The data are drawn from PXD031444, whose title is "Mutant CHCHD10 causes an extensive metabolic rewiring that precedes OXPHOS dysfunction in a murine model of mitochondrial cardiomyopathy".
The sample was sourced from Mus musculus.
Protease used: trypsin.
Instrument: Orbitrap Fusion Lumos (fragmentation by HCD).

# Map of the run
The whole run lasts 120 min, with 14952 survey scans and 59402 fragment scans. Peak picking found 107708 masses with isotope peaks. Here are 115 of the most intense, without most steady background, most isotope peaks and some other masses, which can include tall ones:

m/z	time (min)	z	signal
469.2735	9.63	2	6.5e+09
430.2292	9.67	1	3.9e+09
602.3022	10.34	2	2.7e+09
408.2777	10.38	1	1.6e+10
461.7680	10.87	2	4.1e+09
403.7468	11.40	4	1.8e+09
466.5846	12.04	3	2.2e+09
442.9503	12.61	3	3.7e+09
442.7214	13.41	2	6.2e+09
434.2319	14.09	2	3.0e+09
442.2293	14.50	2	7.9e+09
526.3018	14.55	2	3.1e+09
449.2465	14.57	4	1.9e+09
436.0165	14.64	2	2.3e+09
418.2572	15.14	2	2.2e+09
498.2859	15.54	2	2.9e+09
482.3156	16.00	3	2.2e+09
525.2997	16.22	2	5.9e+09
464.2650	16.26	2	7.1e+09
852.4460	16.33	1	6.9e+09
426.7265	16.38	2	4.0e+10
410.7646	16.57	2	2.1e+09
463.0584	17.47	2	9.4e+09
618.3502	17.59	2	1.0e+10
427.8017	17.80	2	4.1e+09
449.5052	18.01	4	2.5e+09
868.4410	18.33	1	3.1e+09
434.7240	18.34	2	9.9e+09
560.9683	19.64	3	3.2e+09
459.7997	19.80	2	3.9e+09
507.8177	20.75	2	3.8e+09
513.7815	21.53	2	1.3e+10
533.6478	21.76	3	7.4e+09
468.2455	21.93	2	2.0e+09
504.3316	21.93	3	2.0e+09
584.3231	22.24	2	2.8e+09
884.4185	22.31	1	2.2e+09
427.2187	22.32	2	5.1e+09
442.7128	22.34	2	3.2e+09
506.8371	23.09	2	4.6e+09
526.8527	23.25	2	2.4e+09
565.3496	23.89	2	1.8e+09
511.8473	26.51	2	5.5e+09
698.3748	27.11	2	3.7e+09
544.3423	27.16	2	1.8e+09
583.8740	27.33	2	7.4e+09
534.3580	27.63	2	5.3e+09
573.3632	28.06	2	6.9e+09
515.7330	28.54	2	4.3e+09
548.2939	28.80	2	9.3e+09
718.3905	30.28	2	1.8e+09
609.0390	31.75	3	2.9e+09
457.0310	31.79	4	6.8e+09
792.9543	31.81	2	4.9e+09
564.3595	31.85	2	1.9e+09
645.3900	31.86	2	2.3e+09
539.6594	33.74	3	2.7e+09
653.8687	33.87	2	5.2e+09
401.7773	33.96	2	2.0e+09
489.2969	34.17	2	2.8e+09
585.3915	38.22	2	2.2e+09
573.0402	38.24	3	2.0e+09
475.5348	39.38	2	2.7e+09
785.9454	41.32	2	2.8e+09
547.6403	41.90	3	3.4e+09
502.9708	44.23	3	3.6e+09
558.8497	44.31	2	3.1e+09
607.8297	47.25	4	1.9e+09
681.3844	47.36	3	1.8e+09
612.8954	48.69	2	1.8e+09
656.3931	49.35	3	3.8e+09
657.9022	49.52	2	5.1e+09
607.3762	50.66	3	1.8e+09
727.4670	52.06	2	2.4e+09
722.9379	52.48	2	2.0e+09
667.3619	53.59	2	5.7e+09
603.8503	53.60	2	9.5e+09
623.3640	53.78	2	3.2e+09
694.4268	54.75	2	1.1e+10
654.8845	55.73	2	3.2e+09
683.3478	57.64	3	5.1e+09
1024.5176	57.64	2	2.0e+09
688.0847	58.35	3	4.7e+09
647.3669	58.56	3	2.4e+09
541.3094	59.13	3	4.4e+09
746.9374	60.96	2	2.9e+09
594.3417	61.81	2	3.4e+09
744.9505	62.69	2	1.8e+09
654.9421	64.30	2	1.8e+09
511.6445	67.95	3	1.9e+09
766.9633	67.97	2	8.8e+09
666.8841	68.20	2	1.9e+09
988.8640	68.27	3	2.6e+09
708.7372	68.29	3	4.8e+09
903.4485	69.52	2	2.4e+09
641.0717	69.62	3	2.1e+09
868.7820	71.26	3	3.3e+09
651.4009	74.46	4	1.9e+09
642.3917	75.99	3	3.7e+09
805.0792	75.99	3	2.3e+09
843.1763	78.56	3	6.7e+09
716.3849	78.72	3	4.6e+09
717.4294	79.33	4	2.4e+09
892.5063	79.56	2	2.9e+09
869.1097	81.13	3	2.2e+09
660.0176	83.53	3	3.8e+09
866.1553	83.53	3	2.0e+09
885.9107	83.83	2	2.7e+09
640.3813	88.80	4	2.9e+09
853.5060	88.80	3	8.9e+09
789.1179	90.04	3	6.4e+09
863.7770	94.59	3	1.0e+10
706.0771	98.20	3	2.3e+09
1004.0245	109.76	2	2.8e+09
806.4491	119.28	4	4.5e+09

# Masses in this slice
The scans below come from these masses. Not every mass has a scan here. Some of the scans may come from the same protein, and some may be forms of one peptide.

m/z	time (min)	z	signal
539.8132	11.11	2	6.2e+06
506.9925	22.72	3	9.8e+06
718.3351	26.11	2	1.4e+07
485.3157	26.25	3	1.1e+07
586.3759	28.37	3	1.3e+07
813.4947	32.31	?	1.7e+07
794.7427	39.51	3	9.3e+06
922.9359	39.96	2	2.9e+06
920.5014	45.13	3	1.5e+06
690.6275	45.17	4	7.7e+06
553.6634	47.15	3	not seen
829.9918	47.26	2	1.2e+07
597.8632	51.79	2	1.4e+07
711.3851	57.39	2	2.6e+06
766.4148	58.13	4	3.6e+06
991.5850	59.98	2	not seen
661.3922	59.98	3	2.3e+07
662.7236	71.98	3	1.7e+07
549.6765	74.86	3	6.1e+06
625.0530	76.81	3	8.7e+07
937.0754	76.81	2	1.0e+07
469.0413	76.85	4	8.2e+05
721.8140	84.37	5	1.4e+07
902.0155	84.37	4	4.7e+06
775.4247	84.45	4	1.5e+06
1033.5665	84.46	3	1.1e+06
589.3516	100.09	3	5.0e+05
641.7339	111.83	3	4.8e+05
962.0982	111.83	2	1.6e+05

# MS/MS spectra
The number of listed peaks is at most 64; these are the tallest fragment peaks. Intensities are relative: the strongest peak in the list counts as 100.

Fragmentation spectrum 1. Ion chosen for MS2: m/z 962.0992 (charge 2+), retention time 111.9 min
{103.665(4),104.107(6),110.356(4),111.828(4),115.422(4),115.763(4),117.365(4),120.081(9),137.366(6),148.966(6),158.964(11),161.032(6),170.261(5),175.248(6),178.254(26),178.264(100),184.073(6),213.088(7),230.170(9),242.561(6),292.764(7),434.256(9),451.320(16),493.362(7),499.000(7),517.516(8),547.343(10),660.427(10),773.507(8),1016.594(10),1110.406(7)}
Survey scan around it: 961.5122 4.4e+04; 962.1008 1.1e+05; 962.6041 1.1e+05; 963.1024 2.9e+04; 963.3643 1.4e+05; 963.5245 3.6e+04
Peptide call: [TMTpro]-ELIINEILVMK[TMTpro], confident
Protein: Serine/threonine-protein kinase PAK 2 (Pak2, Q8CIN4)
Explained peaks: 434.256 [b(1)+], 451.320 [y(1)+], 547.343 [b(2)+], 660.427 [b(3)+], 773.507 [b(4)+], 1016.594 [b(6)+]

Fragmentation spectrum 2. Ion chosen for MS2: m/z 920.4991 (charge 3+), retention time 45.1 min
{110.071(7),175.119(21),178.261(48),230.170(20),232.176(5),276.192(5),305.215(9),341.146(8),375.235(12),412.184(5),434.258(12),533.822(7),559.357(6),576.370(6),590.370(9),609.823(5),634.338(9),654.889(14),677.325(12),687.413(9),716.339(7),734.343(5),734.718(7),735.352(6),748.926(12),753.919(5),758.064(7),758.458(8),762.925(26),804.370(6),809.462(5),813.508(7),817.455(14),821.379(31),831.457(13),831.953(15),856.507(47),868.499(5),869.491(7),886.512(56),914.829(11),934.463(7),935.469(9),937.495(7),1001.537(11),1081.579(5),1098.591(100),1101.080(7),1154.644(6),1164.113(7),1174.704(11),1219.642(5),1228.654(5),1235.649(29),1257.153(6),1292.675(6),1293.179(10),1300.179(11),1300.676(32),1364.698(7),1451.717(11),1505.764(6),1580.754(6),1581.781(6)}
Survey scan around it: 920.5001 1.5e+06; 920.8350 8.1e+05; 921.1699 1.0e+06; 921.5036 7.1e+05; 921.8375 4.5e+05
Peptide call: [TMTpro]-EAEK[TMTpro]LESEHPDQAQAILSR, confident
Protein: Spectrin beta chain, non-erythrocytic 1 (Sptbn1, Q62261)
Explained peaks: 110.071 [Imm-H], 175.119 [y(1)+], 305.215 [tag ion], 341.146 [internal PDQ], 375.235 [y(3)+], 412.184 [internal PDQA], 434.258 [b(1)+], 533.822 [b(4)++], 559.357 [y(5)+], 590.370 [b(5)++], 609.823 [y(11)-NH3++], 634.338 [b(3)+], 654.889 [b(6)++], 687.413 [y(6)+], 753.919 [b(8)-H2O++], 758.458 [y(7)+], 762.925 [b(8)++], 831.457 [b(9)++], 831.953 [b(9)++ M+1], 868.499 [y(8)-H2O+], 869.491 [y(8)-NH3+], 886.512 [y(8)+], 914.829 [precursor-NH3+++], 937.495 [b(11)++], 1001.537 [y(9)+], 1081.579 [y(10)-NH3+], 1098.591 [y(10)+], 1101.080 [b(14)++], 1235.649 [y(11)+], 1293.179 [b(18)++], 1364.698 [y(12)+], 1451.717 [y(13)+], 1580.754 [y(14)+]

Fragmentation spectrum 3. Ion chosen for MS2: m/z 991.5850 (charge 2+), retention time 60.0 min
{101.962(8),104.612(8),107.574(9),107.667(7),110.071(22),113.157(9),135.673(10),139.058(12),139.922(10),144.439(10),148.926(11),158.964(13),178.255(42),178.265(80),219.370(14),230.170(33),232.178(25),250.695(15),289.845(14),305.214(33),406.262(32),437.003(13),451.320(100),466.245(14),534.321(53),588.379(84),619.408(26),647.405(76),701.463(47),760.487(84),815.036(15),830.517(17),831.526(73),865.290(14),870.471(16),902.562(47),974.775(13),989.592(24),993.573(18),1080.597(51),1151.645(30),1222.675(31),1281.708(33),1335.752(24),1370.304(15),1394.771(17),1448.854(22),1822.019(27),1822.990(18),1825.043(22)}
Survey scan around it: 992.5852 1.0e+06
Peptide call: [TMTpro]-TQILAASYELHK[TMTpro], confident
Protein: Spectrin beta chain, non-erythrocytic 1 (Sptbn1, Q62261)
Explained peaks: 110.071 [Imm-H], 305.214 [tag ion], 406.262 [b(1)+], 451.320 [y(1)+], 534.321 [b(2)+], 588.379 [y(2)+], 619.408 [a(3)+], 647.405 [b(3)+], 701.463 [y(3)+], 760.487 [b(4)+], 831.526 [b(5)+], 902.562 [b(6)+], 989.592 [b(7)+], 993.573 [y(5)+], 1080.597 [y(6)+], 1151.645 [y(7)+], 1222.675 [y(8)+], 1281.708 [b(9)+], 1335.752 [y(9)+], 1394.771 [b(10)+], 1448.854 [y(10)+]

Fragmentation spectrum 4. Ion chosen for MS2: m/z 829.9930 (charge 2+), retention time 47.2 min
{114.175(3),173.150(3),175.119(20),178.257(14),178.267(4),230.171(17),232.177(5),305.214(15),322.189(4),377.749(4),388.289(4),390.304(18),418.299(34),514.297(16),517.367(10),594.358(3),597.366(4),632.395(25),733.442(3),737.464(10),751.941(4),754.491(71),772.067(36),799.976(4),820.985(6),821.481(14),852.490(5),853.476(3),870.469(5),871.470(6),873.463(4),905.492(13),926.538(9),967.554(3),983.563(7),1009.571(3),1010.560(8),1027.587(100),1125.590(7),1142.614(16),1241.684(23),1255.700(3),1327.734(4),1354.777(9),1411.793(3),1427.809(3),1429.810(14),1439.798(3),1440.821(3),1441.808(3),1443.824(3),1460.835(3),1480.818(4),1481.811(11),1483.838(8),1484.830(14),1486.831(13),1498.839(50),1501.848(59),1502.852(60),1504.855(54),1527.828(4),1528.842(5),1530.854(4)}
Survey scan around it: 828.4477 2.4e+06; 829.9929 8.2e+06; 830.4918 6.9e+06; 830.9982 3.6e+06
Peptide call: [TMTpro]-LVDTGDK[TMTpro]FR, confident
Protein: Spectrin beta chain, non-erythrocytic 1 (Sptbn1, Q62261)
Explained peaks: 175.119 [y(1)+], 305.214 [tag ion], 322.189 [y(2)+], 390.304 [a(1)+], 418.299 [b(1)+], 514.297 [y(6)++], 517.367 [b(2)+], 632.395 [b(3)+], 733.442 [b(4)+], 737.464 [y(3)-NH3+], 754.491 [y(3)+], 820.985 [precursor-H2O++], 821.481 [precursor-NH3++], 852.490 [y(4)-NH3+], 905.492 [b(6)+], 926.538 [y(5)+], 1009.571 [y(6)-H2O+], 1010.560 [y(6)-NH3+], 1027.587 [y(6)+], 1125.590 [y(7)-NH3+], 1142.614 [y(7)+], 1241.684 [y(8)+]

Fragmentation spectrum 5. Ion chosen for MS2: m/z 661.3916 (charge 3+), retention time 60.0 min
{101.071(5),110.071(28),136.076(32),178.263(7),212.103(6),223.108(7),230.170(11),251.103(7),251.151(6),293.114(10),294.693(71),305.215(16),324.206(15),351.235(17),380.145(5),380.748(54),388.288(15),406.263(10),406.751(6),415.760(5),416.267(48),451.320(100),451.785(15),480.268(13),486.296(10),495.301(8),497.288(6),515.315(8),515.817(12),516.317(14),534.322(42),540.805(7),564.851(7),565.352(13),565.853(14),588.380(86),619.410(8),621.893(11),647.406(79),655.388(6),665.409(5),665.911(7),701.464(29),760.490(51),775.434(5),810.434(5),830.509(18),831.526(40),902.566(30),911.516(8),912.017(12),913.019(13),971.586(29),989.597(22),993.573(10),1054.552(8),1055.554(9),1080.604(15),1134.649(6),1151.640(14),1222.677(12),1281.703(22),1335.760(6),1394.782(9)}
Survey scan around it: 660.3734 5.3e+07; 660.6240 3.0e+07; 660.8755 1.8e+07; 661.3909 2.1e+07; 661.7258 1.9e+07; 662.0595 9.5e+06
Same neutral mass as scan 3, at another charge and at about the same time. Shared peaks include scan 3's y(1)+, y(2)+, y(3)+, y(5)+, y(6)+, y(7)+, y(8)+ and y(9)+.
Peptide call: [TMTpro]-TQILAASYELHK[TMTpro], confident
Protein: Spectrin beta chain, non-erythrocytic 1 (Sptbn1, Q62261)
Explained peaks: 101.071 [Imm-Q], 110.071 [Imm-H], 136.076 [Imm-Y], 223.108 [internal SY-CO], 251.103 [internal SY], 251.151 [internal LH], 293.114 [internal YE], 294.693 [y(2)++], 305.215 [tag ion], 351.235 [y(3)++], 380.145 [internal SYE], 406.263 [b(1)+], 406.751 [y(4)-H2O++], 415.760 [y(4)++], 451.320 [y(1)+], 497.288 [y(5)++], 534.322 [b(2)+], 540.805 [y(6)++], 588.380 [y(2)+], 619.410 [a(3)+], 647.406 [b(3)+], 655.388 [precursor-H2O+++], 701.464 [y(3)+], 760.490 [b(4)+], 830.509 [y(4)+], 831.526 [b(5)+], 902.566 [b(6)+], 971.586 [b(7)-H2O+], 989.597 [b(7)+], 993.573 [y(5)+], 1080.604 [y(6)+], 1134.649 [b(8)-H2O+], 1151.640 [y(7)+], 1222.677 [y(8)+], 1281.703 [b(9)+], 1335.760 [y(9)+], 1394.782 [b(10)+]

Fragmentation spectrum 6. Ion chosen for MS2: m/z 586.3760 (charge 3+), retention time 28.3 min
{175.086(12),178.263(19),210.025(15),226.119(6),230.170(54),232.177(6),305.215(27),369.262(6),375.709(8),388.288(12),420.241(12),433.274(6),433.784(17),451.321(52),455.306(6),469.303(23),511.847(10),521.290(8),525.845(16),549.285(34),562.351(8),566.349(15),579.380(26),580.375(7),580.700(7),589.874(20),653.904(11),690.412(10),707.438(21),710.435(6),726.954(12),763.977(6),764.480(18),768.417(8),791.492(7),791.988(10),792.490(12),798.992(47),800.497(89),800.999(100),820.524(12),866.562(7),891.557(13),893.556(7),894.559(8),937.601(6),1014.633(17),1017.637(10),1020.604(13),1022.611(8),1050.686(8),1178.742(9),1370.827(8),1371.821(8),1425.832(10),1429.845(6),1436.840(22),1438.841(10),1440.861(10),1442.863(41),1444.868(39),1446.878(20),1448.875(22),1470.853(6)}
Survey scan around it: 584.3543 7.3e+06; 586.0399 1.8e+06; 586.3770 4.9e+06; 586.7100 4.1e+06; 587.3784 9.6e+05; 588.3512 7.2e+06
Peptide call: [TMTpro]-K[TMTpro]EALQQK[TMTpro], confident
Protein: U6 snRNA-associated Sm-like protein LSm2 (Lsm2, O35900)
Explained peaks: 305.215 [tag ion], 369.262 [b(1)++], 433.784 [b(2)++], 451.321 [y(1)+], 469.303 [b(3)++], 525.845 [b(4)++], 562.351 [y(2)-NH3+], 579.380 [y(2)+], 580.375 [precursor-H2O+++], 580.700 [precursor-NH3+++], 589.874 [b(5)++], 653.904 [b(6)++], 690.412 [y(3)-NH3+], 707.438 [y(3)+], 820.524 [y(4)+], 866.562 [b(2)+], 891.557 [y(5)+], 937.601 [b(3)+], 1020.604 [y(6)+], 1050.686 [b(4)+], 1178.742 [b(5)+]

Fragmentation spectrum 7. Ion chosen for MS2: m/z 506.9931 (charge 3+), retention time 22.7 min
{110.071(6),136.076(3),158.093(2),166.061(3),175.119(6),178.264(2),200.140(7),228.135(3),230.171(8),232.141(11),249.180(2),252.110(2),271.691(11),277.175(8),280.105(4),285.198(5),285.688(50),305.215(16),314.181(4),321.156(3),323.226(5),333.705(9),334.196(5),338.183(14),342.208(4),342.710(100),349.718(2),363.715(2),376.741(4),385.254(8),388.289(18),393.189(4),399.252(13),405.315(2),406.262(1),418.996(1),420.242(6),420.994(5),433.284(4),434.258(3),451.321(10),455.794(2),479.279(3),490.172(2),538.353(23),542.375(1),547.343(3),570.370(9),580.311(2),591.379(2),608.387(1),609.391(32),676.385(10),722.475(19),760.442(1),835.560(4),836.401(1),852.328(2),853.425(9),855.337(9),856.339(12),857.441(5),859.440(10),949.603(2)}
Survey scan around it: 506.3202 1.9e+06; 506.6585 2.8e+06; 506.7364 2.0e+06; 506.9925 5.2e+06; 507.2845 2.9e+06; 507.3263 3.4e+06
Peptide call: [TMTpro]-KHNLLASK[TMTpro], leaning; alternatively K[TMTpro]HNLLASK[TMTpro], doubtful
Protein: Spectrin beta chain, non-erythrocytic 1 (Sptbn1, Q62261)
Explained peaks (best match): 110.071 [Imm-H], 200.140 [internal NL-CO], 228.135 [internal NL], 252.110 [internal HN], 277.175 [b(2)-NH3++], 285.688 [b(2)++], 305.215 [tag ion], 333.705 [b(3)-H2O++], 334.196 [b(3)-NH3++], 342.710 [b(3)++], 399.252 [b(4)++], 405.315 [a(1)+], 451.321 [y(1)+], 455.794 [b(5)++], 538.353 [y(2)+], 542.375 [a(2)+], 570.370 [b(2)+], 591.379 [y(3)-H2O+], 609.391 [y(3)+], 722.475 [y(4)+], 835.560 [y(5)+], 949.603 [y(6)+]

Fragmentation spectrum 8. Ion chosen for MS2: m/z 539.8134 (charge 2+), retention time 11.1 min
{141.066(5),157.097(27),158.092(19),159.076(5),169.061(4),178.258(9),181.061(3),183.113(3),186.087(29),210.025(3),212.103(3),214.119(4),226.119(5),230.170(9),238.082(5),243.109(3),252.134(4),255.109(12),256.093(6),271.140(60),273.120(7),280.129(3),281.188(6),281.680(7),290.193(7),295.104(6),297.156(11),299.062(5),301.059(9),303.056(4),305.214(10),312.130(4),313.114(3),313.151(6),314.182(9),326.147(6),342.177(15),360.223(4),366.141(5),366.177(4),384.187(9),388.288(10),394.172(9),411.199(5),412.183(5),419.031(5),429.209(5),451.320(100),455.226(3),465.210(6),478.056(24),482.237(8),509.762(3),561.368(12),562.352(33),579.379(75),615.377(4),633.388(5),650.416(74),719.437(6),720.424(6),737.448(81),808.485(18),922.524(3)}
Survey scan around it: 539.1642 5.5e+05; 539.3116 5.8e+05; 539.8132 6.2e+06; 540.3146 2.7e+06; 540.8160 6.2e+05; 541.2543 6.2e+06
Peptide call: GVNASAQK[TMTpro], confident
Protein: Spectrin beta chain, non-erythrocytic 1 (Sptbn1, Q62261)
Explained peaks: 141.066 [internal AS-H2O], 157.097 [b(2)+], 158.092 [internal NA-CO], 159.076 [internal AS], 186.087 [internal NA], 214.119 [internal VN], 255.109 [internal NAS-H2O], 271.140 [b(3)+], 273.120 [internal NAS], 305.214 [tag ion], 314.182 [a(4)+], 342.177 [b(4)+], 360.223 [y(4)-H2O++], 411.199 [b(5)-H2O+], 412.183 [b(5)-NH3+], 429.209 [b(5)+], 451.320 [y(1)+], 482.237 [b(6)-H2O+], 561.368 [y(2)-H2O+], 562.352 [y(2)-NH3+], 579.379 [y(2)+], 633.388 [y(3)-NH3+], 650.416 [y(3)+], 719.437 [y(4)-H2O+], 720.424 [y(4)-NH3+], 737.448 [y(4)+], 808.485 [y(5)+], 922.524 [y(6)+]

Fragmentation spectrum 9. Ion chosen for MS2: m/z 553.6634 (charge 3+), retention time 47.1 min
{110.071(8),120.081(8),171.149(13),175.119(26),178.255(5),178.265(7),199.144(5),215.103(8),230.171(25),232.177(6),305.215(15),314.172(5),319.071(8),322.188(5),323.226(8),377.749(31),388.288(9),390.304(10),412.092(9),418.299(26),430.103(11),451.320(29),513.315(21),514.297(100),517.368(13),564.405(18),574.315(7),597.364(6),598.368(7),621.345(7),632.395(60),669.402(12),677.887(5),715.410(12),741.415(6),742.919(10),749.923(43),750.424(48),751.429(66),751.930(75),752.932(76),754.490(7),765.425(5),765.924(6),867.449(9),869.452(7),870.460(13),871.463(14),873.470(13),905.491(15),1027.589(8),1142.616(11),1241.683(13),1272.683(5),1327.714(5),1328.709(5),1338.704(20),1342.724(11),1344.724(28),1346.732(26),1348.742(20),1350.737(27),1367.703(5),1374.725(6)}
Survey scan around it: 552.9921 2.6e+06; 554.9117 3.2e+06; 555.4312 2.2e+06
Same neutral mass as scan 4, in a different charge state and at about the same time. Shared peaks include that scan's b(6)+, y(1)+, y(2)+, y(3)+, y(6)+, y(6)++, y(7)+ and y(8)+.
Peptide call: [TMTpro]-LVDTGDK[TMTpro]FR, confident
Protein: Spectrin beta chain, non-erythrocytic 1 (Sptbn1, Q62261)
Explained peaks: 120.081 [Imm-F], 175.119 [y(1)+], 305.215 [tag ion], 322.188 [y(2)+], 377.749 [y(3)++], 390.304 [a(1)+], 418.299 [b(1)+], 514.297 [y(6)++], 517.368 [b(2)+], 621.345 [y(8)++], 632.395 [b(3)+], 669.402 [b(7)++], 754.490 [y(3)+], 905.491 [b(6)+], 1027.589 [y(6)+], 1142.616 [y(7)+], 1241.683 [y(8)+]

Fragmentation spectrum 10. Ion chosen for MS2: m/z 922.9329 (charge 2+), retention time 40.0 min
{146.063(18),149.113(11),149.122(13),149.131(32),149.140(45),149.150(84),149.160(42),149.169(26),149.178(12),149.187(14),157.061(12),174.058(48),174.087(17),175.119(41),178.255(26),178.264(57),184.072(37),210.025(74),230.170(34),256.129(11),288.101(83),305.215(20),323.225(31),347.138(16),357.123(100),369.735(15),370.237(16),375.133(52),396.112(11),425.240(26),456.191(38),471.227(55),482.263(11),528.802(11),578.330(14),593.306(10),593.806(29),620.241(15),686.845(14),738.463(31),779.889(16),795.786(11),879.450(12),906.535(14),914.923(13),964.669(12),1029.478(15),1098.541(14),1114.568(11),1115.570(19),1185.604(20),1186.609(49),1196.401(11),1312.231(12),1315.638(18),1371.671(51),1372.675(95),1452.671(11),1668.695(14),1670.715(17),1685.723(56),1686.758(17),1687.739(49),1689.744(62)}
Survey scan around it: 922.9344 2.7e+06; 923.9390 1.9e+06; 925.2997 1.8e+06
Peptide call: [Acetyl]-MNSVGEAC[Carbamidomethyl]TDMK[TMTpro]R, confident
Protein: TP53-regulated inhibitor of apoptosis 1 (Triap1, Q9D8Z2)
Explained peaks: 146.063 [a(1)+], 174.058 [b(1)+], 175.119 [y(1)+], 288.101 [b(2)+], 305.215 [tag ion], 347.138 [a(3)+], 357.123 [b(3)-H2O+], 375.133 [b(3)+], 456.191 [b(4)-H2O+], 593.306 [y(7)++], 738.463 [y(3)+], 1114.568 [y(6)+], 1185.604 [y(7)+], 1371.671 [y(9)+]

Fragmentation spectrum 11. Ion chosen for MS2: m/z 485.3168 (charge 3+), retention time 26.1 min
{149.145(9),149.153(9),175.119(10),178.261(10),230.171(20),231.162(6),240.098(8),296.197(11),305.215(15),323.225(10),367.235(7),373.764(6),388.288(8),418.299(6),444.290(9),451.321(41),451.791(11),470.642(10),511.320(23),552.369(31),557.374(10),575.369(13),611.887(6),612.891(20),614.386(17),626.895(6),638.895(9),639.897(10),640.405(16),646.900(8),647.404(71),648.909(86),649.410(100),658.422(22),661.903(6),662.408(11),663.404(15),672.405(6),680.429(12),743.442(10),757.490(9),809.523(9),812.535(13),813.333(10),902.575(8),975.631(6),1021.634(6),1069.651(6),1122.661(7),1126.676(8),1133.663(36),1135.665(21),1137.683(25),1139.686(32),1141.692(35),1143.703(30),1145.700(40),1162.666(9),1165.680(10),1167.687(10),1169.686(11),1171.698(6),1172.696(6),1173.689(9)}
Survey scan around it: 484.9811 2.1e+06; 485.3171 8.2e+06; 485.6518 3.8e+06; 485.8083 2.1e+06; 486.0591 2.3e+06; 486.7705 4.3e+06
Peptide call: [TMTpro]-RLTVQTK[TMTpro], confident
Protein: Spectrin beta chain, non-erythrocytic 1 (Sptbn1, Q62261)
Explained peaks: 231.162 [b(1)++], 305.215 [tag ion], 451.321 [y(1)+], 451.791 [b(5)++], 552.369 [y(2)+], 557.374 [b(2)-NH3+], 658.422 [b(3)-NH3+], 663.404 [y(3)-NH3+], 680.429 [y(3)+], 757.490 [b(4)-NH3+], 902.575 [b(5)+]

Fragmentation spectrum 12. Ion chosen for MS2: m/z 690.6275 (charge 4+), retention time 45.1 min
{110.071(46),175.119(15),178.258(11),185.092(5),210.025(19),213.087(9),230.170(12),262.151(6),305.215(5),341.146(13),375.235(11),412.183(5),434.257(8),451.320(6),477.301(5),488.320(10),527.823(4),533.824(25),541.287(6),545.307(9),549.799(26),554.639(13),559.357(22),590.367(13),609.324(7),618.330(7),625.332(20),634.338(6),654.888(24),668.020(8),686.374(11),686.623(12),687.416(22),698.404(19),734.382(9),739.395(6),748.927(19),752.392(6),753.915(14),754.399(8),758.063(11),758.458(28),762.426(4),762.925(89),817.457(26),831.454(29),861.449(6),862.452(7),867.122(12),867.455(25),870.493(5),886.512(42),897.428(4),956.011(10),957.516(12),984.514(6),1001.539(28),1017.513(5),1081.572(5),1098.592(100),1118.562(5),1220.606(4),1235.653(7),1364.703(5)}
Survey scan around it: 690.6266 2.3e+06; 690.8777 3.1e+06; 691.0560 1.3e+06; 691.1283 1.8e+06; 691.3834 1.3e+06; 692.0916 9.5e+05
The same neutral mass as scan 2, in a different charge state and at about the same time. The peaks in common include that scan's y(5)+, y(6)+, y(7)+, y(8)+, y(9)+, y(10)+, y(11)+ and y(12)+.
Peptide call: [TMTpro]-EAEK[TMTpro]LESEHPDQAQAILSR, confident
Protein: Spectrin beta chain, non-erythrocytic 1 (Sptbn1, Q62261)
Explained peaks: 110.071 [Imm-H], 175.119 [y(1)+], 185.092 [internal PD-CO], 213.087 [internal PD], 262.151 [y(2)+], 305.215 [tag ion], 341.146 [internal PDQ], 375.235 [y(3)+], 412.183 [internal PDQA], 434.257 [b(1)+], 477.301 [a(2)+], 488.320 [y(4)+], 533.824 [b(4)++], 541.287 [y(10)-NH3++], 549.799 [y(10)++], 554.639 [b(9)+++], 559.357 [y(5)+], 590.367 [b(5)++], 609.324 [y(11)-H2O++], 618.330 [y(11)++], 625.332 [b(11)+++], 634.338 [b(3)+], 654.888 [b(6)++], 668.020 [b(12)+++], 686.374 [precursor-NH3++++], 686.623 [precursor-NH3++++ M+1], 687.416 [y(6)+], 698.404 [b(7)++], 734.382 [b(14)+++], 753.915 [b(8)-H2O++], 758.063 [b(15)+++], 758.458 [y(7)+], 762.925 [b(8)++], 831.454 [b(9)++], 886.512 [y(8)+], 984.514 [y(9)-NH3+], 1001.539 [y(9)+], 1081.572 [y(10)-NH3+], 1098.592 [y(10)+], 1235.653 [y(11)+], 1364.703 [y(12)+]

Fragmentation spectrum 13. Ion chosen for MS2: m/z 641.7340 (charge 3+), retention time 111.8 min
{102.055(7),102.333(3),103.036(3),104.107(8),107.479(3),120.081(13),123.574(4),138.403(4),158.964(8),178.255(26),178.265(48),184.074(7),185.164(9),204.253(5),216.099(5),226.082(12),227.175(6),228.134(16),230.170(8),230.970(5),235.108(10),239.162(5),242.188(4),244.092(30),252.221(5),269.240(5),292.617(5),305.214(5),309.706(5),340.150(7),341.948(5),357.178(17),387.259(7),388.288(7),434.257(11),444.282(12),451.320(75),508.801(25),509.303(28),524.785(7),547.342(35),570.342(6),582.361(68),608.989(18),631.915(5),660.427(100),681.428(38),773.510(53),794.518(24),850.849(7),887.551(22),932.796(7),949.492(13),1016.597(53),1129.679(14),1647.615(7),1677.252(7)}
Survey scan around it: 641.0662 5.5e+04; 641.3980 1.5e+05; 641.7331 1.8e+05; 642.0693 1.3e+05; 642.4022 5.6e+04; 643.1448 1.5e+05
Same neutral mass as scan 1, at another charge and at about the same time. Shared peaks include that scan's b(1)+, b(2)+, b(3)+, b(4)+, b(6)+ and y(1)+.
Peptide call: [TMTpro]-ELIINEILVMK[TMTpro], confident
Protein: Serine/threonine-protein kinase PAK 2 (Pak2, Q8CIN4)
Explained peaks: 102.055 [Imm-E], 216.099 [internal NE-CO], 226.082 [internal NE-H2O], 227.175 [internal LI], 228.134 [internal IN], 244.092 [internal NE], 305.214 [tag ion], 357.178 [internal INE], 434.257 [b(1)+], 451.320 [y(1)+], 547.342 [b(2)+], 582.361 [y(2)+], 660.427 [b(3)+], 681.428 [y(3)+], 773.510 [b(4)+], 794.518 [y(4)+], 887.551 [b(5)+], 1016.597 [b(6)+], 1129.679 [b(7)+]

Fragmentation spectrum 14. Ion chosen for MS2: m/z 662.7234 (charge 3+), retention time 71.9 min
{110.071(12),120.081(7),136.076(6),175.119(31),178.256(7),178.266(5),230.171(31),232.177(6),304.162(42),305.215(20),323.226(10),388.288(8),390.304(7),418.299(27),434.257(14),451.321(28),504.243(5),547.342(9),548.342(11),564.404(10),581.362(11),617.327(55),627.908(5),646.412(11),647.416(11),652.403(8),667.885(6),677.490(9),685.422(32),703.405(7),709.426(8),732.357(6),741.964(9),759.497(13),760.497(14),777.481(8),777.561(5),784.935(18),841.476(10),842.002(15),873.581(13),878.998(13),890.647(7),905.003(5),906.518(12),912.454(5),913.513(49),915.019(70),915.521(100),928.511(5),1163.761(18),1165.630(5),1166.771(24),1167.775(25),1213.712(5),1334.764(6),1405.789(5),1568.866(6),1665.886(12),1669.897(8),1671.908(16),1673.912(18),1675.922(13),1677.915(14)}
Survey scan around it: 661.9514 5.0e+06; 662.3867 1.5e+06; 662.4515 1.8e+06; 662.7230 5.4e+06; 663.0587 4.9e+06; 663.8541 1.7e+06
Peptide call: [TMTpro]-LYAGLK[TMTpro]DLAEER, confident
Protein: Spectrin beta chain, non-erythrocytic 1 (Sptbn1, Q62261)
Explained peaks: 136.076 [Imm-Y], 175.119 [y(1)+], 304.162 [y(2)+], 305.215 [tag ion], 390.304 [a(1)+], 418.299 [b(1)+], 504.243 [y(4)+], 581.362 [b(2)+], 617.327 [y(5)+], 627.908 [b(6)++], 652.403 [b(3)+], 667.885 [y(9)++], 685.422 [b(7)++], 703.405 [y(10)++], 709.426 [b(4)+], 732.357 [y(6)+], 741.964 [b(8)++], 777.481 [b(9)++], 784.935 [y(11)++], 842.002 [b(10)++], 906.518 [b(11)++], 1334.764 [y(9)+], 1405.789 [y(10)+], 1568.866 [y(11)+]

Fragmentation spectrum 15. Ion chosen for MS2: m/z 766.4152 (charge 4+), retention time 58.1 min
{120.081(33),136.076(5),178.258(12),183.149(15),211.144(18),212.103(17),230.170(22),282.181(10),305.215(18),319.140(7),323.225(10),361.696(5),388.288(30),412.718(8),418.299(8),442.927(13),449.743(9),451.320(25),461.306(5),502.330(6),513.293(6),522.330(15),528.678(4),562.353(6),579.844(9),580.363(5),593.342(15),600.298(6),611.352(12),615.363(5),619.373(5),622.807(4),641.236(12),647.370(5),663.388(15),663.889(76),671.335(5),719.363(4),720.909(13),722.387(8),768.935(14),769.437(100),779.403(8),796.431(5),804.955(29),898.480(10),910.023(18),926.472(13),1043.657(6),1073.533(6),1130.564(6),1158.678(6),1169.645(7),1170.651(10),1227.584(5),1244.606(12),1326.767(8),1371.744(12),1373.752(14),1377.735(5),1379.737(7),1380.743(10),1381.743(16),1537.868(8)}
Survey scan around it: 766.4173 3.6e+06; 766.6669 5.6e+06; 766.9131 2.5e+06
Peptide call: no peptide assigned

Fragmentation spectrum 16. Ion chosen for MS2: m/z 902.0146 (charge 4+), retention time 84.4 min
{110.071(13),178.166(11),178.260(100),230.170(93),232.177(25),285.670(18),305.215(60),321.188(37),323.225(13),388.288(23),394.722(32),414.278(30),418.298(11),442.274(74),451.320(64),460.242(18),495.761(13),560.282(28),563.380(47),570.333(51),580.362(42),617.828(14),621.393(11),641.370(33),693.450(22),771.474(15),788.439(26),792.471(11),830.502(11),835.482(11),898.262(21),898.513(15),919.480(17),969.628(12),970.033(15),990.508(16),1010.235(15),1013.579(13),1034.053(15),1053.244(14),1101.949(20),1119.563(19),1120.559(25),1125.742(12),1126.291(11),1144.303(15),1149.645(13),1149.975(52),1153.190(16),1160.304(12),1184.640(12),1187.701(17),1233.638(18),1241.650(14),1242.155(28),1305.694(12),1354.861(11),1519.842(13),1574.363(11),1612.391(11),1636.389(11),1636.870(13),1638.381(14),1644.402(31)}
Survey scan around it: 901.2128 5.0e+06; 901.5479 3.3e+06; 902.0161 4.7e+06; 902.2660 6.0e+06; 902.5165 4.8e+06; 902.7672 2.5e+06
Peptide call: [TMTpro]-HQAFMAELASNK[TMTpro]EWLDK[TMTpro]IEK[TMTpro], confident
Protein: Spectrin beta chain, non-erythrocytic 1 (Sptbn1, Q62261)
Explained peaks: 110.071 [Imm-H], 285.670 [b(2)++], 305.215 [tag ion], 321.188 [b(3)++], 394.722 [b(4)++], 414.278 [a(1)+], 442.274 [b(1)+], 451.320 [y(1)+], 460.242 [b(5)++], 495.761 [b(6)++], 560.282 [b(7)++], 563.380 [y(4)++], 570.333 [b(2)+], 580.362 [y(2)+], 641.370 [b(3)+], 693.450 [y(3)+], 788.439 [b(4)+], 919.480 [b(5)+], 990.508 [b(6)+], 1119.563 [b(7)+], 1120.559 [b(7)+ M+1], 1125.742 [y(4)+]

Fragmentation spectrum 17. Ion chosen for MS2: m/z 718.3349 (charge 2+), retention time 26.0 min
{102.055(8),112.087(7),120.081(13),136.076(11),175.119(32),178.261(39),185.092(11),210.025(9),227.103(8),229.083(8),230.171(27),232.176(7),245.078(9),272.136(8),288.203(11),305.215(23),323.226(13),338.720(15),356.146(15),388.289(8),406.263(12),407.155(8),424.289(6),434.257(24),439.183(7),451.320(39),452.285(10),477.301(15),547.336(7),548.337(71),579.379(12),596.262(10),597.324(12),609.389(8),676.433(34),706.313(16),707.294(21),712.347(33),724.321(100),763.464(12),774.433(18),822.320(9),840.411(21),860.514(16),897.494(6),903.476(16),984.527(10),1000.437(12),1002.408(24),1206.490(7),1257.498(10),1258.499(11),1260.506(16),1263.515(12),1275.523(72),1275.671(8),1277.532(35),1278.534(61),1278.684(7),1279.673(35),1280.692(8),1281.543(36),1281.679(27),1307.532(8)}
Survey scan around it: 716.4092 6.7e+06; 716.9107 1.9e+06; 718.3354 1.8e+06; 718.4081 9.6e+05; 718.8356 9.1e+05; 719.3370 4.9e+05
Peptide call: [TMTpro]-EYDQC[Carbamidomethyl]FNR, confident
Protein: TP53-regulated inhibitor of apoptosis 1 (Triap1, Q9D8Z2)
Explained peaks: 102.055 [Imm-E], 112.087 [Imm-R-NH3], 120.081 [Imm-F], 136.076 [Imm-Y], 175.119 [y(1)+], 272.136 [y(2)-NH3+], 305.215 [tag ion], 406.263 [a(1)+], 407.155 [internal YDQ], 434.257 [b(1)+], 596.262 [y(4)+], 597.324 [b(2)+], 707.294 [y(5)-NH3+], 712.347 [b(3)+], 724.321 [y(5)+], 822.320 [y(6)-NH3+], 840.411 [b(4)+], 1000.437 [b(5)+], 1002.408 [y(7)+]

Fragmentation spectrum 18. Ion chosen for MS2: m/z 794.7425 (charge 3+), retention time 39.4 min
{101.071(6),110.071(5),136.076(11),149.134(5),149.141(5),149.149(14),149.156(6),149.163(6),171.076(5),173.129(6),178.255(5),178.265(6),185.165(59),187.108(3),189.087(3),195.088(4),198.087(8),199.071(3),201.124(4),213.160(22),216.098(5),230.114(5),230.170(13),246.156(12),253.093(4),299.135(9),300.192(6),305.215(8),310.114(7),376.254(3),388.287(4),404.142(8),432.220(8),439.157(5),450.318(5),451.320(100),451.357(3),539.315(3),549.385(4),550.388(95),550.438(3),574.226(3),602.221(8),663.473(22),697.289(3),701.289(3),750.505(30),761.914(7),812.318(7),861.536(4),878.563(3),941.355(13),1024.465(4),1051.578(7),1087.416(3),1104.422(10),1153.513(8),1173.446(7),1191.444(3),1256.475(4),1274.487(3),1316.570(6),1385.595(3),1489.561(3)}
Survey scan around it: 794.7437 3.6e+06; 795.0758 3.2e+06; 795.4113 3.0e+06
Peptide call: IVSSNDVGHDEYSTQSLVK[TMTpro], confident
Protein: Spectrin beta chain, non-erythrocytic 1 (Sptbn1, Q62261)
Explained peaks: 101.071 [Imm-Q], 110.071 [Imm-H], 136.076 [Imm-Y], 171.076 [internal ST-H2O], 173.129 [internal SL-CO], 185.165 [a(2)+], 187.108 [internal VS], 189.087 [internal ST], 195.088 [internal GH], 198.087 [internal QS-H2O], 201.124 [internal SL], 213.160 [b(2)+], 216.098 [internal QS], 230.114 [internal TQ], 253.093 [internal HD], 300.192 [b(3)+], 305.215 [tag ion], 310.114 [internal GHD], 404.142 [internal SSND], 439.157 [internal GHDE], 451.320 [y(1)+], 550.388 [y(2)+], 663.473 [y(3)+], 750.505 [y(4)+], 861.536 [y(5)-NH3+], 878.563 [y(5)+], 1024.465 [b(10)+], 1153.513 [b(11)+], 1316.570 [b(12)+], 1385.595 [b(13)-H2O+]

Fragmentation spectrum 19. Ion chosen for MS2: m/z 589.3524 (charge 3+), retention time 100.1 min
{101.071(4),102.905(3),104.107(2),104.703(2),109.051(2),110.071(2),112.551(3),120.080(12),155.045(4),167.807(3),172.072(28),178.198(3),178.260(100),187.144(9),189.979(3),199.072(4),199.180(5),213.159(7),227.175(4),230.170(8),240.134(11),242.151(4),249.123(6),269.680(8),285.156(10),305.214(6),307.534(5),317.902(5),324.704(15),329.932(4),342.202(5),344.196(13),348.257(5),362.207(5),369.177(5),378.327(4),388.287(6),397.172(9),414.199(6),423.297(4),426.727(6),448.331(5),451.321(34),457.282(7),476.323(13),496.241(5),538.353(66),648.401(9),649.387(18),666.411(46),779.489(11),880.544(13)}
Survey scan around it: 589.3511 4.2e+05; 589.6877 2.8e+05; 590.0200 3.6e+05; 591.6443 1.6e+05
Peptide call: GNLEVLLFTIQSK[TMTpro], confident
Protein: Spectrin beta chain, non-erythrocytic 1 (Sptbn1, Q62261)
Explained peaks: 101.071 [Imm-Q], 120.080 [Imm-F], 155.045 [b(2)-NH3+], 172.072 [b(2)+], 199.180 [internal LL-CO], 213.159 [internal VL], 227.175 [internal LL], 242.151 [internal IQ], 249.123 [internal FT], 269.680 [y(2)++], 285.156 [b(3)+], 305.214 [tag ion], 324.704 [y(3)-H2O++], 342.202 [internal LEV], 344.196 [internal LFT-H2O], 362.207 [internal LFT], 397.172 [b(4)-NH3+], 414.199 [b(4)+], 451.321 [y(1)+], 496.241 [b(5)-NH3+], 538.353 [y(2)+], 648.401 [y(3)-H2O+], 649.387 [y(3)-NH3+], 666.411 [y(3)+], 779.489 [y(4)+], 880.544 [y(5)+]

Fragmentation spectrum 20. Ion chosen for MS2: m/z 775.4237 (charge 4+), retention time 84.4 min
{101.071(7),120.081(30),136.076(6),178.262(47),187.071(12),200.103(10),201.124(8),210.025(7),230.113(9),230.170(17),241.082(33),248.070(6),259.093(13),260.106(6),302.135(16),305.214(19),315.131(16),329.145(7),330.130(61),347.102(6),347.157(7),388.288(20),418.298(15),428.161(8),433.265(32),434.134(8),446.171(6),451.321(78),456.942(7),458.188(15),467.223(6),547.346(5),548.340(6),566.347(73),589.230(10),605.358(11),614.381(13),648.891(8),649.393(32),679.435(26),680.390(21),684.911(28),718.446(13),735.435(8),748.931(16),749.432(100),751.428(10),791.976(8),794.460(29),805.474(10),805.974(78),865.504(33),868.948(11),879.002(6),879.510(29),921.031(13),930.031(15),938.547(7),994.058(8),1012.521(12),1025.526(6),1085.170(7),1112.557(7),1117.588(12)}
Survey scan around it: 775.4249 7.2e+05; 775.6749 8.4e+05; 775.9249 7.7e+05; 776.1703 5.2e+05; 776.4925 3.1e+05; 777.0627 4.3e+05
Peptide call: [TMTpro]-LFDANK[TMTpro]AELFTQSC[Carbamidomethyl]ADLDK[TMTpro], confident
Protein: Spectrin beta chain, non-erythrocytic 1 (Sptbn1, Q62261)
Explained peaks: 101.071 [Imm-Q], 120.081 [Imm-F], 187.071 [internal DA], 230.113 [internal TQ], 248.070 [internal SC[Carbamidomethyl]], 305.214 [tag ion], 347.102 [internal C[Carbamidomethyl]AD], 418.298 [b(1)+], 434.134 [internal SC[Carbamidomethyl]AD], 451.321 [y(1)+], 548.340 [y(2)-H2O+], 566.347 [y(2)+], 649.393 [b(6)++], 679.435 [y(3)+], 680.390 [b(3)+], 684.911 [b(7)++], 749.432 [b(8)++], 751.428 [b(4)+], 794.460 [y(4)+], 805.974 [b(9)++], 879.510 [b(10)++], 921.031 [b(11)-H2O++], 930.031 [b(11)++], 994.058 [b(12)++], 1025.526 [y(6)+], 1112.557 [y(7)+], 1117.588 [b(14)++]

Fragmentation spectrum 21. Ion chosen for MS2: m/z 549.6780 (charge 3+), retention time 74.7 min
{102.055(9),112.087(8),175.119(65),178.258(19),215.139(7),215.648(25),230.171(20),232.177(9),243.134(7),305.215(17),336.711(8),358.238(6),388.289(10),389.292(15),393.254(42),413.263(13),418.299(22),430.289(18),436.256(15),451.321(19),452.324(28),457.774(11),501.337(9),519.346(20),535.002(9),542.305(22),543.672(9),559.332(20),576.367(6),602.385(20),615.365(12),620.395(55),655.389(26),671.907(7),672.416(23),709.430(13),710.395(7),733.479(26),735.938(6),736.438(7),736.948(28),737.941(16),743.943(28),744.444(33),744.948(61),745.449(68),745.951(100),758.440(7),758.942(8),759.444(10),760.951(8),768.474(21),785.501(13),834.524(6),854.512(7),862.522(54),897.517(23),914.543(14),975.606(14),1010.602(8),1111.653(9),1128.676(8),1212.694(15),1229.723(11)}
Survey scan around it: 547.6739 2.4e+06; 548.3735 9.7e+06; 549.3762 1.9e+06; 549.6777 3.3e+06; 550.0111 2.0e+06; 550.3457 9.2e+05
Peptide call: [TMTpro]-LTTLELLEVRR, confident
Protein: Spectrin beta chain, non-erythrocytic 1 (Sptbn1, Q62261)
Explained peaks: 102.055 [Imm-E], 112.087 [Imm-R-NH3], 175.119 [y(1)+], 215.139 [internal TL], 215.648 [y(3)++], 243.134 [internal LE], 305.215 [tag ion], 336.711 [y(5)++], 393.254 [y(6)++], 413.263 [y(3)-NH3+], 418.299 [b(1)+], 430.289 [y(3)+], 457.774 [y(7)++], 501.337 [b(2)-H2O+], 519.346 [b(2)+], 542.305 [y(4)-NH3+], 543.672 [precursor-H2O+++], 559.332 [y(4)+], 602.385 [b(3)-H2O+], 615.365 [y(10)++], 620.395 [b(3)+], 655.389 [y(5)-NH3+], 672.416 [y(5)+], 733.479 [b(4)+], 736.948 [b(10)++], 768.474 [y(6)-NH3+], 785.501 [y(6)+], 834.524 [a(5)+], 862.522 [b(5)+], 897.517 [y(7)-NH3+], 914.543 [y(7)+], 975.606 [b(6)+], 1010.602 [y(8)-NH3+], 1111.653 [y(9)-NH3+], 1128.676 [y(9)+], 1212.694 [y(10)-NH3+], 1229.723 [y(10)+]

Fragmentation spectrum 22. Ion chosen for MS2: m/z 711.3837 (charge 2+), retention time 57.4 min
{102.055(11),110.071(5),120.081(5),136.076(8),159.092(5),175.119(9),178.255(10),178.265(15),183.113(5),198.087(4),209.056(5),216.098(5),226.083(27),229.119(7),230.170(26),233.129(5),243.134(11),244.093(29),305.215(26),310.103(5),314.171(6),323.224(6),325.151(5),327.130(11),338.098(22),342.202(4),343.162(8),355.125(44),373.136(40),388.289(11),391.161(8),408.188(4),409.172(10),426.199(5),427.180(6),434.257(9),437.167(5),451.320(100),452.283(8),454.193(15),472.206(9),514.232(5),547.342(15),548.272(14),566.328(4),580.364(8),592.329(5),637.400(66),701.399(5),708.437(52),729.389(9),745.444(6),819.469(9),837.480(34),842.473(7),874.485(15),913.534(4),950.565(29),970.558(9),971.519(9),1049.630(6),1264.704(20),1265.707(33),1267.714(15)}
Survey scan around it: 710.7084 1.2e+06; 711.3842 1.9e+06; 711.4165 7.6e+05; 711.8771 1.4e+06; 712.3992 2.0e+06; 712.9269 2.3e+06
Peptide call: ENEVLEAWK[TMTpro], confident
Protein: Spectrin beta chain, non-erythrocytic 1 (Sptbn1, Q62261)
Explained peaks: 102.055 [a(1)+], 159.092 [Imm-W], 216.098 [a(2)+], 226.083 [b(2)-H2O+], 229.119 [internal EV], 243.134 [internal LE], 244.093 [b(2)+], 305.215 [tag ion], 314.171 [internal LEA], 325.151 [internal NEV-H2O], 342.202 [internal EVL], 343.162 [internal NEV], 355.125 [b(3)-H2O+], 373.136 [b(3)+], 451.320 [y(1)+], 454.193 [b(4)-H2O+], 472.206 [b(4)+], 637.400 [y(2)+], 708.437 [y(3)+], 819.469 [y(4)-H2O+], 837.480 [y(4)+], 950.565 [y(5)+], 1049.630 [y(6)+]

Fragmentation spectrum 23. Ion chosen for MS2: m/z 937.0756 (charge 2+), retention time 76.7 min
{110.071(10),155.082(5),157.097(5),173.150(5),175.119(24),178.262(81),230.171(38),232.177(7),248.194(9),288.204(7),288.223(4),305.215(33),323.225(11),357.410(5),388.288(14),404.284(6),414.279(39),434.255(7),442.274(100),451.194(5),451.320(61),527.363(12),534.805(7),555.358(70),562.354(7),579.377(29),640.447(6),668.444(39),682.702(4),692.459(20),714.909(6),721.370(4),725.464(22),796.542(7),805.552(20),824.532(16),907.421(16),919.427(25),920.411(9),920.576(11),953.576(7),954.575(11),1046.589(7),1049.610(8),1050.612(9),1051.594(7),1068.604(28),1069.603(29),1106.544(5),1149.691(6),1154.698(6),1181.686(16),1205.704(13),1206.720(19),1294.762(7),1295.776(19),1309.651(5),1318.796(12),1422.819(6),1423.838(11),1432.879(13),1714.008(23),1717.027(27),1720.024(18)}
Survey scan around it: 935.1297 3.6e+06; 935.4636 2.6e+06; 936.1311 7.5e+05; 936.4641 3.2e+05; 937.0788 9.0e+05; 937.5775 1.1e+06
Peptide call: [TMTpro]-HLLGVEDLLQK[TMTpro], confident
Protein: Spectrin beta chain, non-erythrocytic 1 (Sptbn1, Q62261)
Explained peaks: 110.071 [Imm-H], 157.097 [internal GV], 305.215 [tag ion], 414.279 [a(1)+], 442.274 [b(1)+], 451.320 [y(1)+], 527.363 [a(2)+], 534.805 [b(7)++], 555.358 [b(2)+], 562.354 [y(2)-NH3+], 579.377 [y(2)+], 640.447 [a(3)+], 668.444 [b(3)+], 692.459 [y(3)+], 725.464 [b(4)+], 796.542 [a(5)+], 805.552 [y(4)+], 824.532 [b(5)+], 920.576 [y(5)+], 953.576 [b(6)+], 1049.610 [y(6)+], 1050.612 [y(6)+ M+1], 1068.604 [b(7)+], 1069.603 [b(7)+ M+1], 1181.686 [b(8)+], 1205.704 [y(8)+], 1294.762 [b(9)+], 1318.796 [y(9)+], 1422.819 [b(10)+]

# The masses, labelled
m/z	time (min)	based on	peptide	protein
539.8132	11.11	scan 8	GVNASAQK[TMTpro]	Sptbn1
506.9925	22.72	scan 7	[TMTpro]-KHNLLASK[TMTpro] (site uncertain)	Sptbn1
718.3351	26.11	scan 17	[TMTpro]-EYDQC[Carbamidomethyl]FNR	Triap1
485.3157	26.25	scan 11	[TMTpro]-RLTVQTK[TMTpro]	Sptbn1
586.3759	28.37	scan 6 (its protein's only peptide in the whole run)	[TMTpro]-K[TMTpro]EALQQK[TMTpro]	Lsm2 (rests on one peptide)
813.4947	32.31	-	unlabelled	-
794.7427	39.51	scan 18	IVSSNDVGHDEYSTQSLVK[TMTpro]	Sptbn1
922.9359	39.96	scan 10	[Acetyl]-MNSVGEAC[Carbamidomethyl]TDMK[TMTpro]R	Triap1
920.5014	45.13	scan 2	[TMTpro]-EAEK[TMTpro]LESEHPDQAQAILSR	Sptbn1
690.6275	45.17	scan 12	[TMTpro]-EAEK[TMTpro]LESEHPDQAQAILSR	Sptbn1
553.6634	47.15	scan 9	[TMTpro]-LVDTGDK[TMTpro]FR	Sptbn1
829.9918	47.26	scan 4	[TMTpro]-LVDTGDK[TMTpro]FR	Sptbn1
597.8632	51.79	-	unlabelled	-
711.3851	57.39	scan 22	ENEVLEAWK[TMTpro]	Sptbn1
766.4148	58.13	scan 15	unlabelled	-
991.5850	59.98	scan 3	[TMTpro]-TQILAASYELHK[TMTpro]	Sptbn1
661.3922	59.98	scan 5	[TMTpro]-TQILAASYELHK[TMTpro]	Sptbn1
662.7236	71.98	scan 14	[TMTpro]-LYAGLK[TMTpro]DLAEER	Sptbn1
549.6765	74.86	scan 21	[TMTpro]-LTTLELLEVRR	Sptbn1
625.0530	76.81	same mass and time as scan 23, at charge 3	[TMTpro]-HLLGVEDLLQK[TMTpro]	Sptbn1
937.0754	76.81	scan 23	[TMTpro]-HLLGVEDLLQK[TMTpro]	Sptbn1
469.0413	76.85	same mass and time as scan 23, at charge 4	[TMTpro]-HLLGVEDLLQK[TMTpro]	Sptbn1
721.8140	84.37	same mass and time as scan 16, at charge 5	[TMTpro]-HQAFMAELASNK[TMTpro]EWLDK[TMTpro]IEK[TMTpro]	Sptbn1
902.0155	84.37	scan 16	[TMTpro]-HQAFMAELASNK[TMTpro]EWLDK[TMTpro]IEK[TMTpro]	Sptbn1
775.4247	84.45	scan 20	[TMTpro]-LFDANK[TMTpro]AELFTQSC[Carbamidomethyl]ADLDK[TMTpro]	Sptbn1
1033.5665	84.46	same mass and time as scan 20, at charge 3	[TMTpro]-LFDANK[TMTpro]AELFTQSC[Carbamidomethyl]ADLDK[TMTpro]	Sptbn1
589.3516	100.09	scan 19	GNLEVLLFTIQSK[TMTpro]	Sptbn1
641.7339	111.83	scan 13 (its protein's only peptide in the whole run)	[TMTpro]-ELIINEILVMK[TMTpro]	Pak2 (rests on one peptide)
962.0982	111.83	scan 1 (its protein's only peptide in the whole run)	[TMTpro]-ELIINEILVMK[TMTpro]	Pak2 (rests on one peptide)

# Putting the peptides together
- Scans 2, 3, 4, 5, 7, 8, 9, 11, 12, 14, 16, 18, 19, 20, 21, 22 and 23: 14 peptides of Spectrin beta chain, non-erythrocytic 1 (Sptbn1, Q62261). These scans cover residues 360-372, 559-569, 586-593, 766-784, 1018-1036, 1316-1335, 1376-1394, 1460-1466, 1478-1485, 1679-1690, 1798-1809, 1886-1894, 1907-1915 and 2079-2089 of its 2363 residues.
- Scans 10 and 17: 2 peptides of TP53-regulated inhibitor of apoptosis 1 (Triap1, Q9D8Z2). These scans cover residues 1-21 of its 76 residues.